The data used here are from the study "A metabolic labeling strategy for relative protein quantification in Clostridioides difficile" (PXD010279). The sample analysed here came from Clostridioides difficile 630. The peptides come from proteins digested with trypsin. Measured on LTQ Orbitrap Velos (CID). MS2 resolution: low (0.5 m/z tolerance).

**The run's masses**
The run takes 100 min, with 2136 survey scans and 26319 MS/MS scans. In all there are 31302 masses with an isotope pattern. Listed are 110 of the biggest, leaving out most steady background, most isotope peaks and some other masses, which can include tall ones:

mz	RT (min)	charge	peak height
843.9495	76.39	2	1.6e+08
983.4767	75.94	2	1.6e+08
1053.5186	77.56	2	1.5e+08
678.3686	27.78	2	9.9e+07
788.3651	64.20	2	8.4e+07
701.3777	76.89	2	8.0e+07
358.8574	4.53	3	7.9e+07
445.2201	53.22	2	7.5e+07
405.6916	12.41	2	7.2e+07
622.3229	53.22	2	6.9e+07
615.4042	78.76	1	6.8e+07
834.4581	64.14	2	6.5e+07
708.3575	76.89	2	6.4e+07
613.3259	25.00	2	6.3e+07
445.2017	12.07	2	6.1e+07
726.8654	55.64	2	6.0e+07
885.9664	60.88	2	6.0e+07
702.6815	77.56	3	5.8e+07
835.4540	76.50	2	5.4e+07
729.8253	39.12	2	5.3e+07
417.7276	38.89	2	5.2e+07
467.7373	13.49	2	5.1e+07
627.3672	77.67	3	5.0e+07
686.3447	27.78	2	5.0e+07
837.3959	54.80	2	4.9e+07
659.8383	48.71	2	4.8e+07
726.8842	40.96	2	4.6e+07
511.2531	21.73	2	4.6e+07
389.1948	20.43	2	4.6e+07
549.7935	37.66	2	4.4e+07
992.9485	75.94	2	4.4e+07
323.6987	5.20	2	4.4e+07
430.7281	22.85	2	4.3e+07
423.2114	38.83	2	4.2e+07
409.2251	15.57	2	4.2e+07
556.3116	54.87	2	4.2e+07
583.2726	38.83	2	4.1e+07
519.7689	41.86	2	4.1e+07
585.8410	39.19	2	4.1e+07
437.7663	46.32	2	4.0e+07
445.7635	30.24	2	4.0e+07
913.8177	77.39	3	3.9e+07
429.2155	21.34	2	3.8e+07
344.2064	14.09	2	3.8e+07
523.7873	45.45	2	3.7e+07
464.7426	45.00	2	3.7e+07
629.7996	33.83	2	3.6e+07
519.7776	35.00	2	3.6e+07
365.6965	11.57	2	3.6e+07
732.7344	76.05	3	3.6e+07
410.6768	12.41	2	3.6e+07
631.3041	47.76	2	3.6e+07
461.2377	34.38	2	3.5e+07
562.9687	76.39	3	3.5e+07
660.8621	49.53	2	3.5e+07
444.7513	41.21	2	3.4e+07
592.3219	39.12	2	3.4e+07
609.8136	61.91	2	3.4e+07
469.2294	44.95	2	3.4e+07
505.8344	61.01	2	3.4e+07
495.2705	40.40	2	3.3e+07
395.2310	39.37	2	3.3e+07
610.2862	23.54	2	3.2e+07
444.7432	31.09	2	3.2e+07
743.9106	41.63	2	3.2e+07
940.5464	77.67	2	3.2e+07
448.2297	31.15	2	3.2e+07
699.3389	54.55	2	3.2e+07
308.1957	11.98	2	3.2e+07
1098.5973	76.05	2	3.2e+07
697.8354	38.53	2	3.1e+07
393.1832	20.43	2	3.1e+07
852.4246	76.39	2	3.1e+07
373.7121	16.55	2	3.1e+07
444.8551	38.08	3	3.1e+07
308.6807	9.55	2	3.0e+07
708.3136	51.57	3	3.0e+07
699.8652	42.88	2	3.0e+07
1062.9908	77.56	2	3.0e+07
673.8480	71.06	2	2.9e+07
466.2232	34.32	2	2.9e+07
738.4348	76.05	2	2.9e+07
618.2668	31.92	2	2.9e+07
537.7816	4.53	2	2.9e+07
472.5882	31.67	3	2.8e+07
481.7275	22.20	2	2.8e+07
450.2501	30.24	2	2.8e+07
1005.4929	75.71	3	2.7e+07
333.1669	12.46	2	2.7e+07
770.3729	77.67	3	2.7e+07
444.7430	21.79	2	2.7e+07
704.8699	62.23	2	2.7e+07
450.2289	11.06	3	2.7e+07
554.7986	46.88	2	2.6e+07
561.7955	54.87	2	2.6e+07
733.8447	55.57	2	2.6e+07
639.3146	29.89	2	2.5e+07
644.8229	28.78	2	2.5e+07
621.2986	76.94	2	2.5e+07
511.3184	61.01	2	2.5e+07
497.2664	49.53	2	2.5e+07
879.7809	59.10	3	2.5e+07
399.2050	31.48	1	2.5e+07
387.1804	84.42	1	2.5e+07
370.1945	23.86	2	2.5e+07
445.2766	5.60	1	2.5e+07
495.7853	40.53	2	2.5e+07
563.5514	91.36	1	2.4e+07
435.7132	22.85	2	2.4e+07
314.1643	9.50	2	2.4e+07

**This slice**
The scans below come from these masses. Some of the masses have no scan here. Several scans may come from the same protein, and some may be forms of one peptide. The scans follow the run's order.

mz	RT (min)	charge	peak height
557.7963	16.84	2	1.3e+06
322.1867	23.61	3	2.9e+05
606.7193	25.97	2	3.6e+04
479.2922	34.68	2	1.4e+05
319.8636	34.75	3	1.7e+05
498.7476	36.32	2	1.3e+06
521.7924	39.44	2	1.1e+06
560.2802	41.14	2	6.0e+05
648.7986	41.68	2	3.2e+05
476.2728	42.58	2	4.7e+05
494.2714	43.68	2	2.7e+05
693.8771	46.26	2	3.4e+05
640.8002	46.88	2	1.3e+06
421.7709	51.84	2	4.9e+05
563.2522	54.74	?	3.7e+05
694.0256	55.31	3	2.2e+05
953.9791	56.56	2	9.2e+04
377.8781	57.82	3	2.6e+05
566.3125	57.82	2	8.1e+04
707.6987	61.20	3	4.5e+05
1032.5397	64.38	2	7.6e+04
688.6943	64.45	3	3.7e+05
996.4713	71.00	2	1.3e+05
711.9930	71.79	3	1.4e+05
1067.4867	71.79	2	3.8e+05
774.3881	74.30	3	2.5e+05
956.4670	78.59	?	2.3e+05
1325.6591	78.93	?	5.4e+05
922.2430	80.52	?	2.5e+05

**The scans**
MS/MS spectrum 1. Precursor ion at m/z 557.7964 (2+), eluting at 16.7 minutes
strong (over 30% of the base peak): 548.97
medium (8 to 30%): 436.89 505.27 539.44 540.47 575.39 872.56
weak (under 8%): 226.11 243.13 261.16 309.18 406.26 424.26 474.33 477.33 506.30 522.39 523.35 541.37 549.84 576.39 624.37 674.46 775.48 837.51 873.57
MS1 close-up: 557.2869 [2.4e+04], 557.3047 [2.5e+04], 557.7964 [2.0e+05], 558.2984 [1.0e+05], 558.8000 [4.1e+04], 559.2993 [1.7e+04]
Putative peptide: QNPTVTNVNK
Probability correct: 99%
What each peak is: 548.97 = p-H2O²⁺ | 575.39 = y5 | 872.56 = y8 | 540.47 = b5 | 436.89 = y8²⁺ | 873.57 = y8 M+1 | 523.35 = b5-NH3 | 243.13 = b2 | 674.46 = y6 | 576.39 = y5 M+1 | 474.33 = y4 | 424.26 = b4-NH3 | 837.51 = b8-NH3 | 226.11 = b2-NH3 | 261.16 = y2 | 624.37 = b6-NH3 | 541.37 = b5 M+1 | 522.39 = b5-H2O

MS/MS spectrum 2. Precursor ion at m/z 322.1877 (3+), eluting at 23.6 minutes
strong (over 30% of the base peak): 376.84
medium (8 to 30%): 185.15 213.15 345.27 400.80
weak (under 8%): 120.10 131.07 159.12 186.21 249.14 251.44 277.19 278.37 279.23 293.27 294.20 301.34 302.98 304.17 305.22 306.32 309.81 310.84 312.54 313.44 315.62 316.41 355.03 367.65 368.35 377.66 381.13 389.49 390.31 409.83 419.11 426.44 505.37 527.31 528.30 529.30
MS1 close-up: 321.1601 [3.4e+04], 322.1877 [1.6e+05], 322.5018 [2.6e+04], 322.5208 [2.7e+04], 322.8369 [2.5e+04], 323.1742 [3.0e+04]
Putative peptide: LVPEHIEK
Probability correct: 95%
What each peak is: 376.84 = y6²⁺ | 213.15 = b2 | 185.15 = a2 | 400.80 = b7-H2O²⁺ | 345.27 = b6²⁺ | 409.83 = b7²⁺ | 316.41 = p-H2O³⁺

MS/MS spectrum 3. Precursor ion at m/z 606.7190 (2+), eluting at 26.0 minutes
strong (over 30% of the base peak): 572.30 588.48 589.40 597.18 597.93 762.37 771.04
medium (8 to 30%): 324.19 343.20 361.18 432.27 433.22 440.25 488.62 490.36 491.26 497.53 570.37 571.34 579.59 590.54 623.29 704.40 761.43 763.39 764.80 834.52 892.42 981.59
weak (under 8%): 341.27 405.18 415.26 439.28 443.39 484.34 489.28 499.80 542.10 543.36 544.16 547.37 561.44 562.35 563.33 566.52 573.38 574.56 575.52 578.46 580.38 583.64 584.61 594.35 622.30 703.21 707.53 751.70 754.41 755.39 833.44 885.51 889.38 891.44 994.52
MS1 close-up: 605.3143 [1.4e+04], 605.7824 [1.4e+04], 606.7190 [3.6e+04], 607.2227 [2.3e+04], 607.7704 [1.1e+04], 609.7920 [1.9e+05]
Putative peptide: unassigned

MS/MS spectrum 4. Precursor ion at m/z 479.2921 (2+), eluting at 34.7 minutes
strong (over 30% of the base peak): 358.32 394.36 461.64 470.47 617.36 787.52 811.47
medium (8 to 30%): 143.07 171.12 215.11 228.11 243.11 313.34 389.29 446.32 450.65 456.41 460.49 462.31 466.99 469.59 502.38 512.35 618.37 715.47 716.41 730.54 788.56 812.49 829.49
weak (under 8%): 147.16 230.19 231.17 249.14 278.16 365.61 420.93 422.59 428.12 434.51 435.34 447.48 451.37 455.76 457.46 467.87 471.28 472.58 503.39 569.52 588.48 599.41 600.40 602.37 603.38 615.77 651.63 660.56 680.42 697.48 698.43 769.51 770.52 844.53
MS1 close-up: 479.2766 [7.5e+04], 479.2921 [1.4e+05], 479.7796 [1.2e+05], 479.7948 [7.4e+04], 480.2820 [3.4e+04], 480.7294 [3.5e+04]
Putative peptide: GLGLDINKK
Probability correct: 90%
What each peak is: 394.36 = y7²⁺ | 787.52 = y7 | 617.36 = y5 | 470.47 = p-H2O²⁺ | 811.47 = b8 | 502.38 = y4 | 788.56 = y7 M+1 | 228.11 = b3 | 618.37 = y5 M+1 | 143.07 = a2 | 812.49 = b8 M+1 | 171.12 = b2 | 389.29 = y3 | 730.54 = y6 | 769.51 = y7-H2O | 600.40 = y5-NH3 | 599.41 = y5-H2O | 147.16 = y1 | 503.39 = y4 M+1

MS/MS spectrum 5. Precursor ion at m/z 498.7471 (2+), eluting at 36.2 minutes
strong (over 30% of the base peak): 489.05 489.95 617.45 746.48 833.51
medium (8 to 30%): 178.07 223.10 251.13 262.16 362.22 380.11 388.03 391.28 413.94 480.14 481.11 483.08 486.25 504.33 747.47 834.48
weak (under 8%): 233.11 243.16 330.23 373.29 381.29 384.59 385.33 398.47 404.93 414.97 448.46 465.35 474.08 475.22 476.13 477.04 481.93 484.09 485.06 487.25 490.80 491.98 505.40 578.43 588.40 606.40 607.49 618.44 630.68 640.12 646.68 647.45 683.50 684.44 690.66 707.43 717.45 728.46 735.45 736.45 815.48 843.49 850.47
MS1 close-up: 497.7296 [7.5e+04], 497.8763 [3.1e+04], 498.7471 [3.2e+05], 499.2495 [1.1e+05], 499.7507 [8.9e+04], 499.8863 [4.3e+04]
Putative peptide: YSELLEDK
Probability correct: 99%
What each peak is: 746.48 = y6 | 489.95 = p-H2O²⁺ | 617.45 = y5 | 833.51 = y7 | 251.13 = b2 | 747.47 = y6 M+1 | 223.10 = a2 | 391.28 = y3 | 362.22 = b3-H2O | 262.16 = y2 | 504.33 = y4 | 486.25 = y4-H2O | 380.11 = b3 | 834.48 = y7 M+1 | 606.40 = b5 | 618.44 = y5 M+1 | 373.29 = y3-H2O | 475.22 = b4-H2O | 735.45 = b6 | 233.11 = b2-H2O | 728.46 = y6-H2O | 465.35 = a4 | 850.47 = b7 | 588.40 = b5-H2O | 815.48 = y7-H2O | 578.43 = a5 | 607.49 = b5 M+1 | 717.45 = b6-H2O | 707.43 = a6 | 505.40 = y4 M+1 | 736.45 = b6 M+1 | 381.29 = b3 M+1

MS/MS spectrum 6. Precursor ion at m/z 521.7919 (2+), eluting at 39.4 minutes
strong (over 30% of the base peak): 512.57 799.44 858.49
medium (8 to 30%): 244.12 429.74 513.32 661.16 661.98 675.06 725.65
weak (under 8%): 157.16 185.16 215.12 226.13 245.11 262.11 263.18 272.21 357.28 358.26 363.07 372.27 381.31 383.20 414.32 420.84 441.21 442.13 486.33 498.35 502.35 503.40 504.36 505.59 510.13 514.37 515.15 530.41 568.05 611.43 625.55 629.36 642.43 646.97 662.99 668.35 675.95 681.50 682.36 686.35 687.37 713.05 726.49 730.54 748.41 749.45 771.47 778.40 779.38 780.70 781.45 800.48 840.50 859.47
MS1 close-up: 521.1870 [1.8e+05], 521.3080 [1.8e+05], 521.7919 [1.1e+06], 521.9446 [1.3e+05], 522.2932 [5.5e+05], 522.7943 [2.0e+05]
Putative peptide: ALSEEVGIPK
Probability correct: 99%
What each peak is: 512.57 = p-H2O²⁺ | 799.44 = b8 | 858.49 = y8 | 244.12 = y2 or a3 | 429.74 = y8²⁺ | 781.45 = b8-H2O | 859.47 = y8 M+1 | 686.35 = b7 | 800.48 = b8 M+1 | 357.28 = y3 | 642.43 = y6 | 185.16 = b2 | 414.32 = y4 | 226.13 = y2-H2O | 629.36 = b6 | 157.16 = a2 | 486.33 = y9²⁺ | 358.26 = y3 M+1 | 687.37 = b7 M+1

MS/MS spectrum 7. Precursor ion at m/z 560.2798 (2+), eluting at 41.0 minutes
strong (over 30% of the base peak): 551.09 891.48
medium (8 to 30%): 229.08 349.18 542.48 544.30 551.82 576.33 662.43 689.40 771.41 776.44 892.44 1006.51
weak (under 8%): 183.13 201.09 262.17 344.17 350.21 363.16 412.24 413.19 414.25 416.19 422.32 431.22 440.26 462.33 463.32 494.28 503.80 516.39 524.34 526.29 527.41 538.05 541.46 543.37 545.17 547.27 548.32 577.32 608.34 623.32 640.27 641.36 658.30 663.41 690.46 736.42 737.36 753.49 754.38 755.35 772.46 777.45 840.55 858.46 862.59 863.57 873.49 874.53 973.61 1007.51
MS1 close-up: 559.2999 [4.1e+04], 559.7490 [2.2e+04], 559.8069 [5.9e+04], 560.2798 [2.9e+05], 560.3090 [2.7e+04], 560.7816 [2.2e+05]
Putative peptide: LDDSLNISDK
Probability correct: 99%
What each peak is: 551.09 = p-H2O²⁺ | 891.48 = y8 | 576.33 = y5 | 349.18 = y3 | 689.40 = y6 | 776.44 = y7 | 892.44 = y8 M+1 | 1006.51 = y9 | 229.08 = b2 | 544.30 = b5 | 771.41 = b7 | 462.33 = y4 | 344.17 = b3 | 431.22 = b4 | 1007.51 = y9 M+1 | 754.38 = b7-NH3 | 201.09 = a2 | 526.29 = b5-H2O | 413.19 = b4-H2O | 577.32 = y5 M+1 | 658.30 = b6 | 641.36 = b6-NH3 | 753.49 = b7-H2O | 777.45 = y7 M+1 | 690.46 = y6 M+1 | 858.46 = b8 | 973.61 = b9 | 262.17 = y2 | 772.46 = b7 M+1 | 503.80 = y9²⁺ | 545.17 = b5 M+1 | 755.35 = b7-NH3 M+1 | 527.41 = b5-H2O M+1 | 873.49 = y8-H2O | 640.27 = b6-H2O | 414.25 = b4-H2O M+1 | 350.21 = y3 M+1 | 463.32 = y4 M+1

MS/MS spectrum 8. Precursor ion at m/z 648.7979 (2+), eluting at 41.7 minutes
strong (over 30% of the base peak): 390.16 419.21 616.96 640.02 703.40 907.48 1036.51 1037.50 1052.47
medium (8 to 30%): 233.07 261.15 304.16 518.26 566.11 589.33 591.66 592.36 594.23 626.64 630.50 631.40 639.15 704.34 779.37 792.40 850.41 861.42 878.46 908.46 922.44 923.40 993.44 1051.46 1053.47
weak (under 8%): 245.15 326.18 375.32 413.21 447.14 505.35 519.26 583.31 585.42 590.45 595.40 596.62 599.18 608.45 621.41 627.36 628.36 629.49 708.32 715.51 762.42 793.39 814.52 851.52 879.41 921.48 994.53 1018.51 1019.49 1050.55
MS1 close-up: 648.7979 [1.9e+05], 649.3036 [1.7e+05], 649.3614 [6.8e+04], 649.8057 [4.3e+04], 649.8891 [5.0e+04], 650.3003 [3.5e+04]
Putative peptide: M(ox)IEGFNAVDER
Probability correct: 99%
What each peak is: 1036.51 = y9 | 907.48 = y8 | 640.02 = p-H2O²⁺ | 703.40 = y6 | 419.21 = y3 | 1037.50 = y9 M+1 | 390.16 = b3 | 908.46 = y8 M+1 | 518.26 = y4 | 304.16 = y2 | 850.41 = y7 | 993.44 = b9 | 589.33 = y5 | 233.07 = a2 | 594.23 = b5 | 261.15 = b2 | 878.46 = b8 | 704.34 = y6 M+1 | 779.37 = b7 | 861.42 = b8-NH3 | 708.32 = b6 | 447.14 = b4 | 994.53 = b9 M+1 | 1018.51 = y9-H2O | 762.42 = b7-NH3 | 879.41 = b8 M+1 | 851.52 = y7 M+1 | 590.45 = y5 M+1 | 595.40 = b5 M+1 | 519.26 = y4 M+1

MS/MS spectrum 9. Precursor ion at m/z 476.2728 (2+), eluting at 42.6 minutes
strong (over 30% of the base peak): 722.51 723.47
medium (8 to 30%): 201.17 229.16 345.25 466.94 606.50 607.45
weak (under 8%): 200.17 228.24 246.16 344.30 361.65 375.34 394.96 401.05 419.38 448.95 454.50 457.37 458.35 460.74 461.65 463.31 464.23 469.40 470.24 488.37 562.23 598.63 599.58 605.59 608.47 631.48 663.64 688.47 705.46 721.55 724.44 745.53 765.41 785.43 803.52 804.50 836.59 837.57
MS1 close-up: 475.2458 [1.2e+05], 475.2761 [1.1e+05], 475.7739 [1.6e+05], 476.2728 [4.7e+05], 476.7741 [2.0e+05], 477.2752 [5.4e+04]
Putative peptide: EVQLHVAR
Probability correct: 25%
What each peak is: 723.47 = y6 | 607.45 = b5 | 229.16 = b2 | 201.17 = a2 | 345.25 = y3 | 228.24 = y2-H2O | 724.44 = y6 M+1 | 688.47 = b6-H2O | 705.46 = y6-H2O | 470.24 = b4 | 608.47 = b5 M+1

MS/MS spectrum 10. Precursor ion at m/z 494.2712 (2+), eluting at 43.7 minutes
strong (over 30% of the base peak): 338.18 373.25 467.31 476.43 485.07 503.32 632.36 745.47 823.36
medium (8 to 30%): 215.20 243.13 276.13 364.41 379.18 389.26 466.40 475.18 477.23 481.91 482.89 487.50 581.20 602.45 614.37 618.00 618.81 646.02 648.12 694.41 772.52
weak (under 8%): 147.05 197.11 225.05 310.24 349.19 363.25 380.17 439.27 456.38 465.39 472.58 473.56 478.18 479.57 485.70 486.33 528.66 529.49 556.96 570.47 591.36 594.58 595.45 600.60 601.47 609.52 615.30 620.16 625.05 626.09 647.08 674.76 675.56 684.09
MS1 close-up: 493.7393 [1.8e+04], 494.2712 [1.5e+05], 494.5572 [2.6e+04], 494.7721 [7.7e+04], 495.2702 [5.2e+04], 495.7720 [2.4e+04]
Putative peptide: EILENLEK
Probability correct: 99%
What each peak is: 503.32 = y4 | 485.07 = p-H2O²⁺ | 632.36 = y5 | 373.25 = y6²⁺ | 467.31 = b4-H2O | 745.47 = y6 | 338.18 = b3-H2O | 823.36 = b7-H2O | 694.41 = b6-H2O | 243.13 = b2 | 364.41 = y6-H2O²⁺ | 389.26 = y3 | 276.13 = y2 | 215.20 = a2 | 614.37 = y5-H2O | 147.05 = y1 | 225.05 = b2-H2O

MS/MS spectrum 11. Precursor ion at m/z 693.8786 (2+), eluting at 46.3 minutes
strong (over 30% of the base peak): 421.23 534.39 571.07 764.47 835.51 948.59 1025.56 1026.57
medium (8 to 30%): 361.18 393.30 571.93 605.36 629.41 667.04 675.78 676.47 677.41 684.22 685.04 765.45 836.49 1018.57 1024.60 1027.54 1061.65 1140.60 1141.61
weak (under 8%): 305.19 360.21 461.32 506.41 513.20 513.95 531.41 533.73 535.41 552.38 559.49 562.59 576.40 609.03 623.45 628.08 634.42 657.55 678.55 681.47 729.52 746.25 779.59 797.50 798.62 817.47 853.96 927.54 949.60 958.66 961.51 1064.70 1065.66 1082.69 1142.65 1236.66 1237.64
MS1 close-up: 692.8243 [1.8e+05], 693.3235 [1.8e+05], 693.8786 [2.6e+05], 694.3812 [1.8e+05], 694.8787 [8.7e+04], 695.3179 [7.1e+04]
Putative peptide: EPVLLASTDGVGTK
Probability correct: 99%
What each peak is: 835.51 = y9 | 764.47 = y8 | 534.39 = b5-H2O | 421.23 = b4-H2O | 948.59 = y10 | 605.36 = b6-H2O | 836.49 = y9 M+1 | 677.41 = y7 | 1061.65 = y11 | 629.41 = y13²⁺ | 765.45 = y8 M+1 | 1064.70 = b11-H2O | 949.60 = y10 M+1 | 817.47 = y9-H2O | 576.40 = y6 | 623.45 = b6 | 305.19 = y3 | 461.32 = y5 | 531.41 = y11²⁺ | 552.38 = b5 | 678.55 = y7 M+1 | 1065.66 = b11-H2O M+1 | 1082.69 = b11

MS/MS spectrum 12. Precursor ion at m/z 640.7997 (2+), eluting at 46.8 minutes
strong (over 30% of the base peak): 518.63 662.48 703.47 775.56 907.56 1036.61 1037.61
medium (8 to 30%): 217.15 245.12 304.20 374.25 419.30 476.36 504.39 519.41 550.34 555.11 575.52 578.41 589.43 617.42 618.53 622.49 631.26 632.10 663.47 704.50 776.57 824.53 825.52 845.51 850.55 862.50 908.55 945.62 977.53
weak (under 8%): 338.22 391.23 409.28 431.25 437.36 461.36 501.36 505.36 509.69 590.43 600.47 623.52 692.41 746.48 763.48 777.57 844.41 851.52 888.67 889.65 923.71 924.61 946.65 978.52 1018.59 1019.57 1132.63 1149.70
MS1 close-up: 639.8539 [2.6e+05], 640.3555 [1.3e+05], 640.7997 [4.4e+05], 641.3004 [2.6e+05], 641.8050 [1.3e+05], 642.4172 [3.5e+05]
Against scan 8, the neutral mass is about 16.00 Da lighter. Recurring here: scan 8's y2, y3, y5, y6, y7, y8 and y9. Shifted by that mass: that scan's b2 to 245.12, b3 to 374.25, b4 to 431.25, b5 to 578.41, b6 to 692.41.
Putative peptide: MIEGFNAVDER
Probability correct: 99%
What each peak is: 1036.61 = y9 | 907.56 = y8 | 518.63 = y9²⁺ | 703.47 = y6 | 1037.61 = y9 M+1 | 419.30 = y3 | 589.43 = y5 | 217.15 = a2 | 304.20 = y2 | 575.52 = y10²⁺ | 245.12 = b2 | 850.55 = y7 | 977.53 = b9 | 862.50 = b8 | 908.55 = y8 M+1 | 578.41 = b5 | 704.50 = y6 M+1 | 374.25 = b3 | 845.51 = b8-NH3 | 501.36 = y4-NH3 | 746.48 = b7-NH3 | 763.48 = b7 | 692.41 = b6 | 851.52 = y7 M+1 | 431.25 = b4 | 1018.59 = y9-H2O | 978.52 = b9 M+1 | 590.43 = y5 M+1 | 1132.63 = y10-NH3 | 1149.70 = y10

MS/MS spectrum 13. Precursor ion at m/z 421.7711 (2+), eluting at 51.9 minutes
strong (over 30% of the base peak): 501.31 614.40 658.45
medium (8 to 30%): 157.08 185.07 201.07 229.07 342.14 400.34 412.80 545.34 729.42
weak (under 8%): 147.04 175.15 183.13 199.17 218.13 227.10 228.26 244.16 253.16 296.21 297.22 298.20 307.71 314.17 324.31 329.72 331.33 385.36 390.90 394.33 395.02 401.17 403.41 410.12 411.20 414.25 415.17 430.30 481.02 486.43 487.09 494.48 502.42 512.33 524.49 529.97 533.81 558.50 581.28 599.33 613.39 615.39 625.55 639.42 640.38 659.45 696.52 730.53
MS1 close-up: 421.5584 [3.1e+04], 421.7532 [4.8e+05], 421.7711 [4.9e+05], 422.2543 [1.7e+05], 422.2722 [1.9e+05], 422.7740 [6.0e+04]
Putative peptide: LALDVLAK
Probability correct: 99%
What each peak is: 658.45 = y6 | 201.07 = y2-NH3 | 185.07 = b2 | 729.42 = y7 | 412.80 = p-H2O²⁺ | 545.34 = y5 | 157.08 = a2 | 659.45 = y6 M+1 | 298.20 = b3 | 430.30 = y4 | 696.52 = b7 | 730.53 = y7 M+1

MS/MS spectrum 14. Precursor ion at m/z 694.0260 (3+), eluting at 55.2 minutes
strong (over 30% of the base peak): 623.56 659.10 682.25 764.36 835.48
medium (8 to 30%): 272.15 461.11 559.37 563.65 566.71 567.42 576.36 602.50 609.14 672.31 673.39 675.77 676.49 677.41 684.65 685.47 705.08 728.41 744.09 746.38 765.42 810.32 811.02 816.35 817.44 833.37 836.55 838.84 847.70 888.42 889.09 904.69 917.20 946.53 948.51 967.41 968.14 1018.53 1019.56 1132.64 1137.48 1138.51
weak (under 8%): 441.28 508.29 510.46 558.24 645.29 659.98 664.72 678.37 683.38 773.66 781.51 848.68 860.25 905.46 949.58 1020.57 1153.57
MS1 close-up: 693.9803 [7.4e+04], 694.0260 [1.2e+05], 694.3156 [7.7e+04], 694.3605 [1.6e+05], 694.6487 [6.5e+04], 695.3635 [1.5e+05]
Relative to scan 11, this peptide measures about 693.31 Da heavier. Recurring here: scan 11's y6, y7, y8, y9 and y10.
Putative peptide: DFVGM(ox)KEPVLLASTDGVGTK
Probability correct: 98%
What each peak is: 659.10 = b12²⁺ | 623.56 = b11²⁺ | 764.36 = y8 | 835.48 = y9 | 566.71 = b10²⁺ | 677.41 = y7 | 888.42 = b17²⁺ | 817.44 = y9-H2O | 917.20 = b18²⁺ | 1019.56 = b9 | 744.09 = b14-H2O²⁺ | 765.42 = y8 M+1 | 836.55 = y9 M+1 | 576.36 = y6 | 746.38 = y8-H2O | 1132.64 = b10 | 948.51 = y10 | 838.84 = b16²⁺ | 559.37 = y6-NH3 | 967.41 = b19²⁺ | 810.32 = b15²⁺ | 510.46 = b9²⁺ | 860.25 = y17²⁺ | 949.58 = y10 M+1 | 1020.57 = b9 M+1 | 678.37 = y7 M+1

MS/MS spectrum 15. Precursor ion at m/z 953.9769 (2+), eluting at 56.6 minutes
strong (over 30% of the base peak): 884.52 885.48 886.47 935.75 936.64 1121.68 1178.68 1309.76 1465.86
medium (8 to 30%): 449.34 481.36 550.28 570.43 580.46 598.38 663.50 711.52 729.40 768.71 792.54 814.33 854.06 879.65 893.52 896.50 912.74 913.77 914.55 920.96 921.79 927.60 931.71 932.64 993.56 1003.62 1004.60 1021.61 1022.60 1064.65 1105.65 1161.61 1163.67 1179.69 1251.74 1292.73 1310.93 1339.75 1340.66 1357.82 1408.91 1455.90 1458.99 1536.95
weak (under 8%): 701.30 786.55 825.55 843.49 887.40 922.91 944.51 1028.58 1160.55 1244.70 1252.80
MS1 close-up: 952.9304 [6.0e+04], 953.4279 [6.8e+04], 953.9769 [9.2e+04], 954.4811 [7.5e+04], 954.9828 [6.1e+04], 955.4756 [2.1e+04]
Putative peptide: SLGLAGVMGGANSEITSNTK
Probability correct: 99%
What each peak is: 1309.76 = y13 | 1178.68 = y12 | 1121.68 = y11 | 1465.86 = y15 | 993.56 = y9 | 550.28 = y5 | 1357.82 = b15 | 1310.93 = y13 M+1 | 854.06 = y18²⁺ | 914.55 = b11 | 1339.75 = b15-H2O | 729.40 = b8 | 1179.69 = y12 M+1 | 580.46 = b7-H2O | 879.65 = y8 | 663.50 = y6 | 896.50 = b11-H2O | 598.38 = b7 | 1064.65 = y10 | 1536.95 = y16 | 1408.91 = y14 | 570.43 = a7 | 481.36 = b6-H2O | 449.34 = y4 | 792.54 = y7 | 1161.61 = y12-NH3 | 1292.73 = y13-NH3 | 711.52 = b8-H2O | 1160.55 = y12-H2O | 1244.70 = b14 | 843.49 = b10 | 786.55 = b9 | 1028.58 = b12

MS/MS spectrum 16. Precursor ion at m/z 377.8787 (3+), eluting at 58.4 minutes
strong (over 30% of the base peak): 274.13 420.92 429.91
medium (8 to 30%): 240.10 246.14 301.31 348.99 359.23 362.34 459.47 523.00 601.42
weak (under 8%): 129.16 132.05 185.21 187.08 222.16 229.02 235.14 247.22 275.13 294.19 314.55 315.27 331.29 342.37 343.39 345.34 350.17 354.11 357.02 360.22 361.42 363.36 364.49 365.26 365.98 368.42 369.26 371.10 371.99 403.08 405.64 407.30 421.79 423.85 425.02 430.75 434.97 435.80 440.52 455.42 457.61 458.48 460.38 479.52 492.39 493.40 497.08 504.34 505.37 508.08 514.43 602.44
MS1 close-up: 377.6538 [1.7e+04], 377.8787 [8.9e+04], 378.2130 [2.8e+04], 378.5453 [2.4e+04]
Putative peptide: SWEKPPIFK
Probability correct: 99%
What each peak is: 429.91 = y7²⁺ | 420.92 = y7-H2O²⁺ | 274.13 = b2 | 246.14 = a2 | 523.00 = y8²⁺ | 601.42 = y5 | 301.31 = y5²⁺ | 348.99 = y8³⁺ | 365.26 = y6²⁺ | 504.34 = y4 | 602.44 = y5 M+1 | 403.08 = b3 | 407.30 = y3 | 294.19 = y2 | 505.37 = y4 M+1

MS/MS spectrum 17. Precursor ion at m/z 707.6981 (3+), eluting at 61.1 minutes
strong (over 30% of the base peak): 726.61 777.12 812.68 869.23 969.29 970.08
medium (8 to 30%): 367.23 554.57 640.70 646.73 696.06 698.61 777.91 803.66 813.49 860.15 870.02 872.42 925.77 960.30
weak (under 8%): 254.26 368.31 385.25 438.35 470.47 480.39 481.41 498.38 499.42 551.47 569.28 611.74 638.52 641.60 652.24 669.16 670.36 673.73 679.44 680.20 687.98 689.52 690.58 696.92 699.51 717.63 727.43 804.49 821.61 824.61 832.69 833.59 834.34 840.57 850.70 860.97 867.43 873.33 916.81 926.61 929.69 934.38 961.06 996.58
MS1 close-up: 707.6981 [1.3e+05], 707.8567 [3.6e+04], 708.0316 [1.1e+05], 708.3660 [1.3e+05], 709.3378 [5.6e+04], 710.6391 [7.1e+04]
Putative peptide: AISILATN(deam)GGDIRDYEGINK
Probability correct: 40%
Other candidates: AISILATNGGDIRDYEGIN(deam)K, 35%
The doubt is over which residue is modified.
What each peak is for the first candidate: 812.68 = y15²⁺ | 969.29 = y18²⁺ | 869.23 = y16²⁺ | 777.12 = y14²⁺ | 726.61 = y13²⁺ | 803.66 = y15-H2O²⁺ | 640.70 = y11²⁺ or y18-H2O³⁺ | 925.77 = y17²⁺ | 860.15 = y16-H2O²⁺ | 960.30 = y18-H2O²⁺ or y18-NH3²⁺ | 646.73 = y18³⁺ | 554.57 = y9²⁺ | 367.23 = b4-H2O | 498.38 = b5 | 385.25 = b4 | 569.28 = b6 | 670.36 = b7 | 368.31 = b4-H2O M+1 | 499.42 = b5 M+1

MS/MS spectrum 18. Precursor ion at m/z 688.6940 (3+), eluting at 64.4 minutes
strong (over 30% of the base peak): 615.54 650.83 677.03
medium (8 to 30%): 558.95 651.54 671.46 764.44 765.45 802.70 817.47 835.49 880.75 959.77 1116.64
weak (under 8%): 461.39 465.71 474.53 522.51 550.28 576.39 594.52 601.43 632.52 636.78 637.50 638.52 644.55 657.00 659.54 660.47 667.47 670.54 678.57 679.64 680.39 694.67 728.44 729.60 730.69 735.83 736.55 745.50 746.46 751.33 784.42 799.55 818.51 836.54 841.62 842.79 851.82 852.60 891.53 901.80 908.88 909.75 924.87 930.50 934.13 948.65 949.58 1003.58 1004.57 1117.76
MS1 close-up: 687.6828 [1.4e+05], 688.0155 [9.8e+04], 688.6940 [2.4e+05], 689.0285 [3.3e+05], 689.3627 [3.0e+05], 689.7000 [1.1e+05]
Against scan 14, the neutral mass is about 16.00 Da lighter. The peaks in common include that scan's y6, y8, y9 and y10. Moved by the same mass, divided by the ion's charge: scan 14's b9 to 1003.58, b10 to 1116.64, b10²⁺ to 558.95, b11²⁺ to 615.54, b12²⁺ to 650.83.
Putative peptide: DFVGMKEPVLLASTDGVGTK
Probability correct: 99%
What each peak is: 615.54 = b11²⁺ | 650.83 = b12²⁺ | 764.44 = y8 | 835.49 = y9 | 558.95 = b10²⁺ | 880.75 = b17²⁺ | 817.47 = y9-H2O | 959.77 = b19²⁺ | 1116.64 = b10 | 765.45 = y8 M+1 | 802.70 = b15²⁺ | 746.46 = y8-H2O | 576.39 = y6 | 1003.58 = b9 | 948.65 = y10 | 836.54 = y9 M+1 | 1117.76 = b10 M+1 | 461.39 = y5 | 550.28 = b5 | 949.58 = y10 M+1 | 1004.57 = b9 M+1

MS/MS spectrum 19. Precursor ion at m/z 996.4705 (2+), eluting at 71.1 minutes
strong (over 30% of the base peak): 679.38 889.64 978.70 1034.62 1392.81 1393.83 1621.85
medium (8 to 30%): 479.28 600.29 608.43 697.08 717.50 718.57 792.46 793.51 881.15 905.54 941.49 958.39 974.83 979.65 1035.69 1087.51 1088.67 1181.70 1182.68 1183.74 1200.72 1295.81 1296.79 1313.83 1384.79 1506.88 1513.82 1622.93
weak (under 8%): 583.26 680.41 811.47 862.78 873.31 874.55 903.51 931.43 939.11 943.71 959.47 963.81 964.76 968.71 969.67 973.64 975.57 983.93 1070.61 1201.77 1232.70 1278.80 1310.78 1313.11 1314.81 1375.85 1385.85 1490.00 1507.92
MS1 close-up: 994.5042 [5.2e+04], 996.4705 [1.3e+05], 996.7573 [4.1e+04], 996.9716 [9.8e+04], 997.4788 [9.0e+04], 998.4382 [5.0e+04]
Putative peptide: DVGVDNPNFELLAENAM(ox)K
Probability correct: 75%
Other candidates: DVGVDNPNFELLAENSMK, 10%
Different peptides fit this precursor.
What each peak is for the first candidate: 1392.81 = y12 | 679.38 = y6 | 889.64 = y16²⁺ | 1621.85 = y14 | 1393.83 = y12 M+1 | 1034.62 = y9 | 792.46 = y7 | 1506.88 = y13 | 905.54 = y8 | 1313.83 = b12 | 608.43 = y5 | 1296.79 = b12-NH3 | 1622.93 = y14 M+1 | 958.39 = b9 | 1200.72 = b11 | 1181.70 = y10 | 941.49 = b9-NH3 | 479.28 = y4 | 1295.81 = y11 | 600.29 = b6 | 1384.79 = b13 | 1087.51 = b10 | 697.08 = y12²⁺ | 1035.69 = y9 M+1 | 1513.82 = b14 | 1088.67 = b10 M+1 | 583.26 = b6-NH3 | 1070.61 = b10-NH3 | 1507.92 = y13 M+1 | 1278.80 = y11-NH3 | 939.11 = y17²⁺ | 811.47 = b8 | 1314.81 = b12 M+1 | 1375.85 = y12-NH3 | 1201.77 = b11 M+1 | 1385.85 = b13 M+1 | 959.47 = b9 M+1

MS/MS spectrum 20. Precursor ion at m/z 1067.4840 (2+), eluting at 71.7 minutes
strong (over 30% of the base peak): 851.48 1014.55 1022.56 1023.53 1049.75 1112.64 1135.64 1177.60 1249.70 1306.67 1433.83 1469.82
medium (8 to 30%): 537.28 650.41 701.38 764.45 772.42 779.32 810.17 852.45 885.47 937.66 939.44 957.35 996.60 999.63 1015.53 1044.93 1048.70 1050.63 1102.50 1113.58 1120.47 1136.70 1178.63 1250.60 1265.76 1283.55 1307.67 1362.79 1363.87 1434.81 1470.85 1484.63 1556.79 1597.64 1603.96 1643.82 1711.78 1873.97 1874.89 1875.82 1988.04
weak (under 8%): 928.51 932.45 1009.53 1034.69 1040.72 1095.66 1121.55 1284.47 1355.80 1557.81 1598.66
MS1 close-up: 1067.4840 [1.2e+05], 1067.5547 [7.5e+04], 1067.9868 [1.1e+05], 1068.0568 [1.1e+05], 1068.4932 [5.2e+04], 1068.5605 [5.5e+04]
Putative peptide: IFDDSSYEYYSNLNYLK
Probability correct: 99%
What each peak is: 1014.55 = y8 | 1177.60 = y9 | 1306.67 = y10 | 851.48 = y7 | 1469.82 = y11 | 1556.79 = y12 | 1283.55 = b10 | 1120.47 = b9 | 1015.53 = y8 M+1 | 1178.63 = y9 M+1 | 1307.67 = y10 M+1 | 764.45 = y6 | 957.35 = b8 | 537.28 = y4 | 1597.64 = b13 | 1874.89 = b15 | 852.45 = y7 M+1 | 1643.82 = y13 | 1873.97 = y15 | 1470.85 = y11 M+1 | 1102.50 = b9-H2O | 939.44 = b8-H2O | 1711.78 = b14 | 650.41 = y5 | 937.66 = y15²⁺ | 1875.82 = b15 M+1 | 1484.63 = b12 | 996.60 = y8-H2O | 1284.47 = b10 M+1 | 928.51 = y15-H2O²⁺ | 1598.66 = b13 M+1 | 1557.81 = y12 M+1 | 1121.55 = b9 M+1

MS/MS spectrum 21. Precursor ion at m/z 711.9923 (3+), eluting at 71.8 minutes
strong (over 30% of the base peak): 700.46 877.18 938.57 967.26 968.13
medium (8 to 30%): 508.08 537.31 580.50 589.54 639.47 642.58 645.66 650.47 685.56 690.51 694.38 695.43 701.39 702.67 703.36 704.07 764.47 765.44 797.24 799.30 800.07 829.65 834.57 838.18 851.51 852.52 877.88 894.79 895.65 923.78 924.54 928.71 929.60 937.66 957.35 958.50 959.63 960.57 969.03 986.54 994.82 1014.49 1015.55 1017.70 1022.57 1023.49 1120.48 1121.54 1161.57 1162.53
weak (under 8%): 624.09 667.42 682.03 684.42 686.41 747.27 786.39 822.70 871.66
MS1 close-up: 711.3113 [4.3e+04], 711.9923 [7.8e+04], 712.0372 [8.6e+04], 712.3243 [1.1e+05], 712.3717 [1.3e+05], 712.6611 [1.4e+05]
Same neutral mass as scan 20, in a different charge state and at about the same time. Recurring here: scan 20's b8, b9, y4, y5, y6, y7, y8 and y15²⁺.
Putative peptide: IFDDSSYEYYSNLNYLK
Probability correct: 99%
What each peak is: 937.66 = y15²⁺ | 851.51 = y7 | 957.35 = b8 | 1120.48 = b9 | 537.31 = y4 | 1121.54 = b9 M+1 | 799.30 = b13²⁺ | 852.52 = y7 M+1 | 764.47 = y6 | 1014.49 = y8 | 508.08 = y8²⁺ | 642.58 = b10²⁺ | 650.47 = y5 | 589.54 = y9²⁺ | 822.70 = y13²⁺

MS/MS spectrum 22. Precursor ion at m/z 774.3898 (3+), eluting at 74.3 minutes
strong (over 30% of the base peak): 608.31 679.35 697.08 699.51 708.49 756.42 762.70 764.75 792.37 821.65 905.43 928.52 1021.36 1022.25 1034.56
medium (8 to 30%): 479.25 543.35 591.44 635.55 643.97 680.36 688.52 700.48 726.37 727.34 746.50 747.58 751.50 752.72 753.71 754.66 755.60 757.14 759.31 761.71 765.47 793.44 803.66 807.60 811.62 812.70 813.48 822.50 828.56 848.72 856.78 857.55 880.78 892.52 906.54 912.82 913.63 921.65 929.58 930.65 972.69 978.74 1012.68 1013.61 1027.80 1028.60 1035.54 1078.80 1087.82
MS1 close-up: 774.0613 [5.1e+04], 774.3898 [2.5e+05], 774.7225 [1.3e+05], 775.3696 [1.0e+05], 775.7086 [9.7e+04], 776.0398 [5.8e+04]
Putative peptide: SLKDVGVDNPNFELLAENSMK via the M+1 peak
Probability correct: 85%
Other candidates: SLKDVGVDNPNFELLAENAM(ox)K via the M+1 peak, 10%
Different peptides fit this precursor.
What each peak is for the first candidate: 679.35 = y6 | 792.37 = y7 | 821.65 = b15²⁺ | 697.08 = y12²⁺ | 699.51 = b7 | 608.31 = y5 | 905.43 = y8 | 928.52 = b9 | 764.75 = b14²⁺ | 708.49 = b13²⁺ | 1034.56 = y9 | 643.97 = b12²⁺ | 929.58 = b9 M+1 | 680.36 = y6 M+1 | 921.65 = b17²⁺ | 1087.82 = b20²⁺ | 906.54 = y8 M+1 | 1035.54 = y9 M+1 | 793.44 = y7 M+1 | 700.48 = b7 M+1 | 978.74 = b18²⁺ | 479.25 = y4 | 811.62 = y14²⁺ | 591.44 = y10²⁺ | 543.35 = b5

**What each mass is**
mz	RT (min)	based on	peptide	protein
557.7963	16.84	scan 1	QNPTVTNVNK	Alcohol dehydrogenase (Q184J7)
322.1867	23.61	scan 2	LVPEHIEK	purG
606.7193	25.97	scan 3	unlabelled	-
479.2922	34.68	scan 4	GLGLDINKK	purG
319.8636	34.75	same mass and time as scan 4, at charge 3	GLGLDINKK	purG
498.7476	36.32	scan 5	YSELLEDK	purG
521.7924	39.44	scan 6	ALSEEVGIPK	Alcohol dehydrogenase (Q184J7)
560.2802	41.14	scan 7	LDDSLNISDK	Fic family protein (Q18C64)
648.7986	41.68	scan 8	M(ox)IEGFNAVDER	purG
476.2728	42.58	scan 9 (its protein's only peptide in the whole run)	EVQLHVAR (only a guess)	Iron-only hydrogenase,electron-transferring subunit HymA-like (Q180Q3), if the peptide is right (rests on one peptide)
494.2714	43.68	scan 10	EILENLEK	Fic family protein (Q18C64)
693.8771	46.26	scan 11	EPVLLASTDGVGTK	purG
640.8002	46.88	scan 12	MIEGFNAVDER	purG
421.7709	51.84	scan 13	LALDVLAK	purG
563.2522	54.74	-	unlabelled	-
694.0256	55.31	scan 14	DFVGM(ox)KEPVLLASTDGVGTK	purG
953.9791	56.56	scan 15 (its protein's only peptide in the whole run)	SLGLAGVMGGANSEITSNTK	pheT (rests on one peptide)
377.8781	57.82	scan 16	SWEKPPIFK	purG
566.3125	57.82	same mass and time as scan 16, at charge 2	SWEKPPIFK	purG
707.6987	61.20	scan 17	AISILATN(deam)GGDIRDYEGINK (only a guess)	Alcohol dehydrogenase (Q184J7), if the peptide is right
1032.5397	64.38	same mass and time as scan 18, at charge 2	DFVGMKEPVLLASTDGVGTK	purG
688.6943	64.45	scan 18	DFVGMKEPVLLASTDGVGTK	purG
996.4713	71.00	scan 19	DVGVDNPNFELLAENAM(ox)K (uncertain)	-
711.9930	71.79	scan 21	IFDDSSYEYYSNLNYLK	Fic family protein (Q18C64)
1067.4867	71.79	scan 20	IFDDSSYEYYSNLNYLK	Fic family protein (Q18C64)
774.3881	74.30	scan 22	SLKDVGVDNPNFELLAENSMK via the M+1 peak	Alcohol dehydrogenase (Q184J7)
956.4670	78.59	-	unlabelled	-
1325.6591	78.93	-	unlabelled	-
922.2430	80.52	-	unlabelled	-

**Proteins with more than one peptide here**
- Scans 1, 6 and 22: 3 peptides of Alcohol dehydrogenase (CD630_30060, Q184J7). These scans cover residues 68-77 and 327-357 of its 381 residues. Scan 17 may belong here too.
- Scans 2, 4, 5, 8, 11, 12, 13, 14, 16 and 18: 8 peptides of Phosphoribosylformylglycinamidine cyclo-ligase (purG, Q18CW2). These scans cover residues 48-67, 111-118, 231-238, 263-291 and 334-341 of its 358 residues.
- Scans 7, 10, 20 and 21: 3 peptides of Fic family protein (CD630_15420, Q18C64). These scans cover residues 41-48, 228-244 and 272-281 of its 346 residues.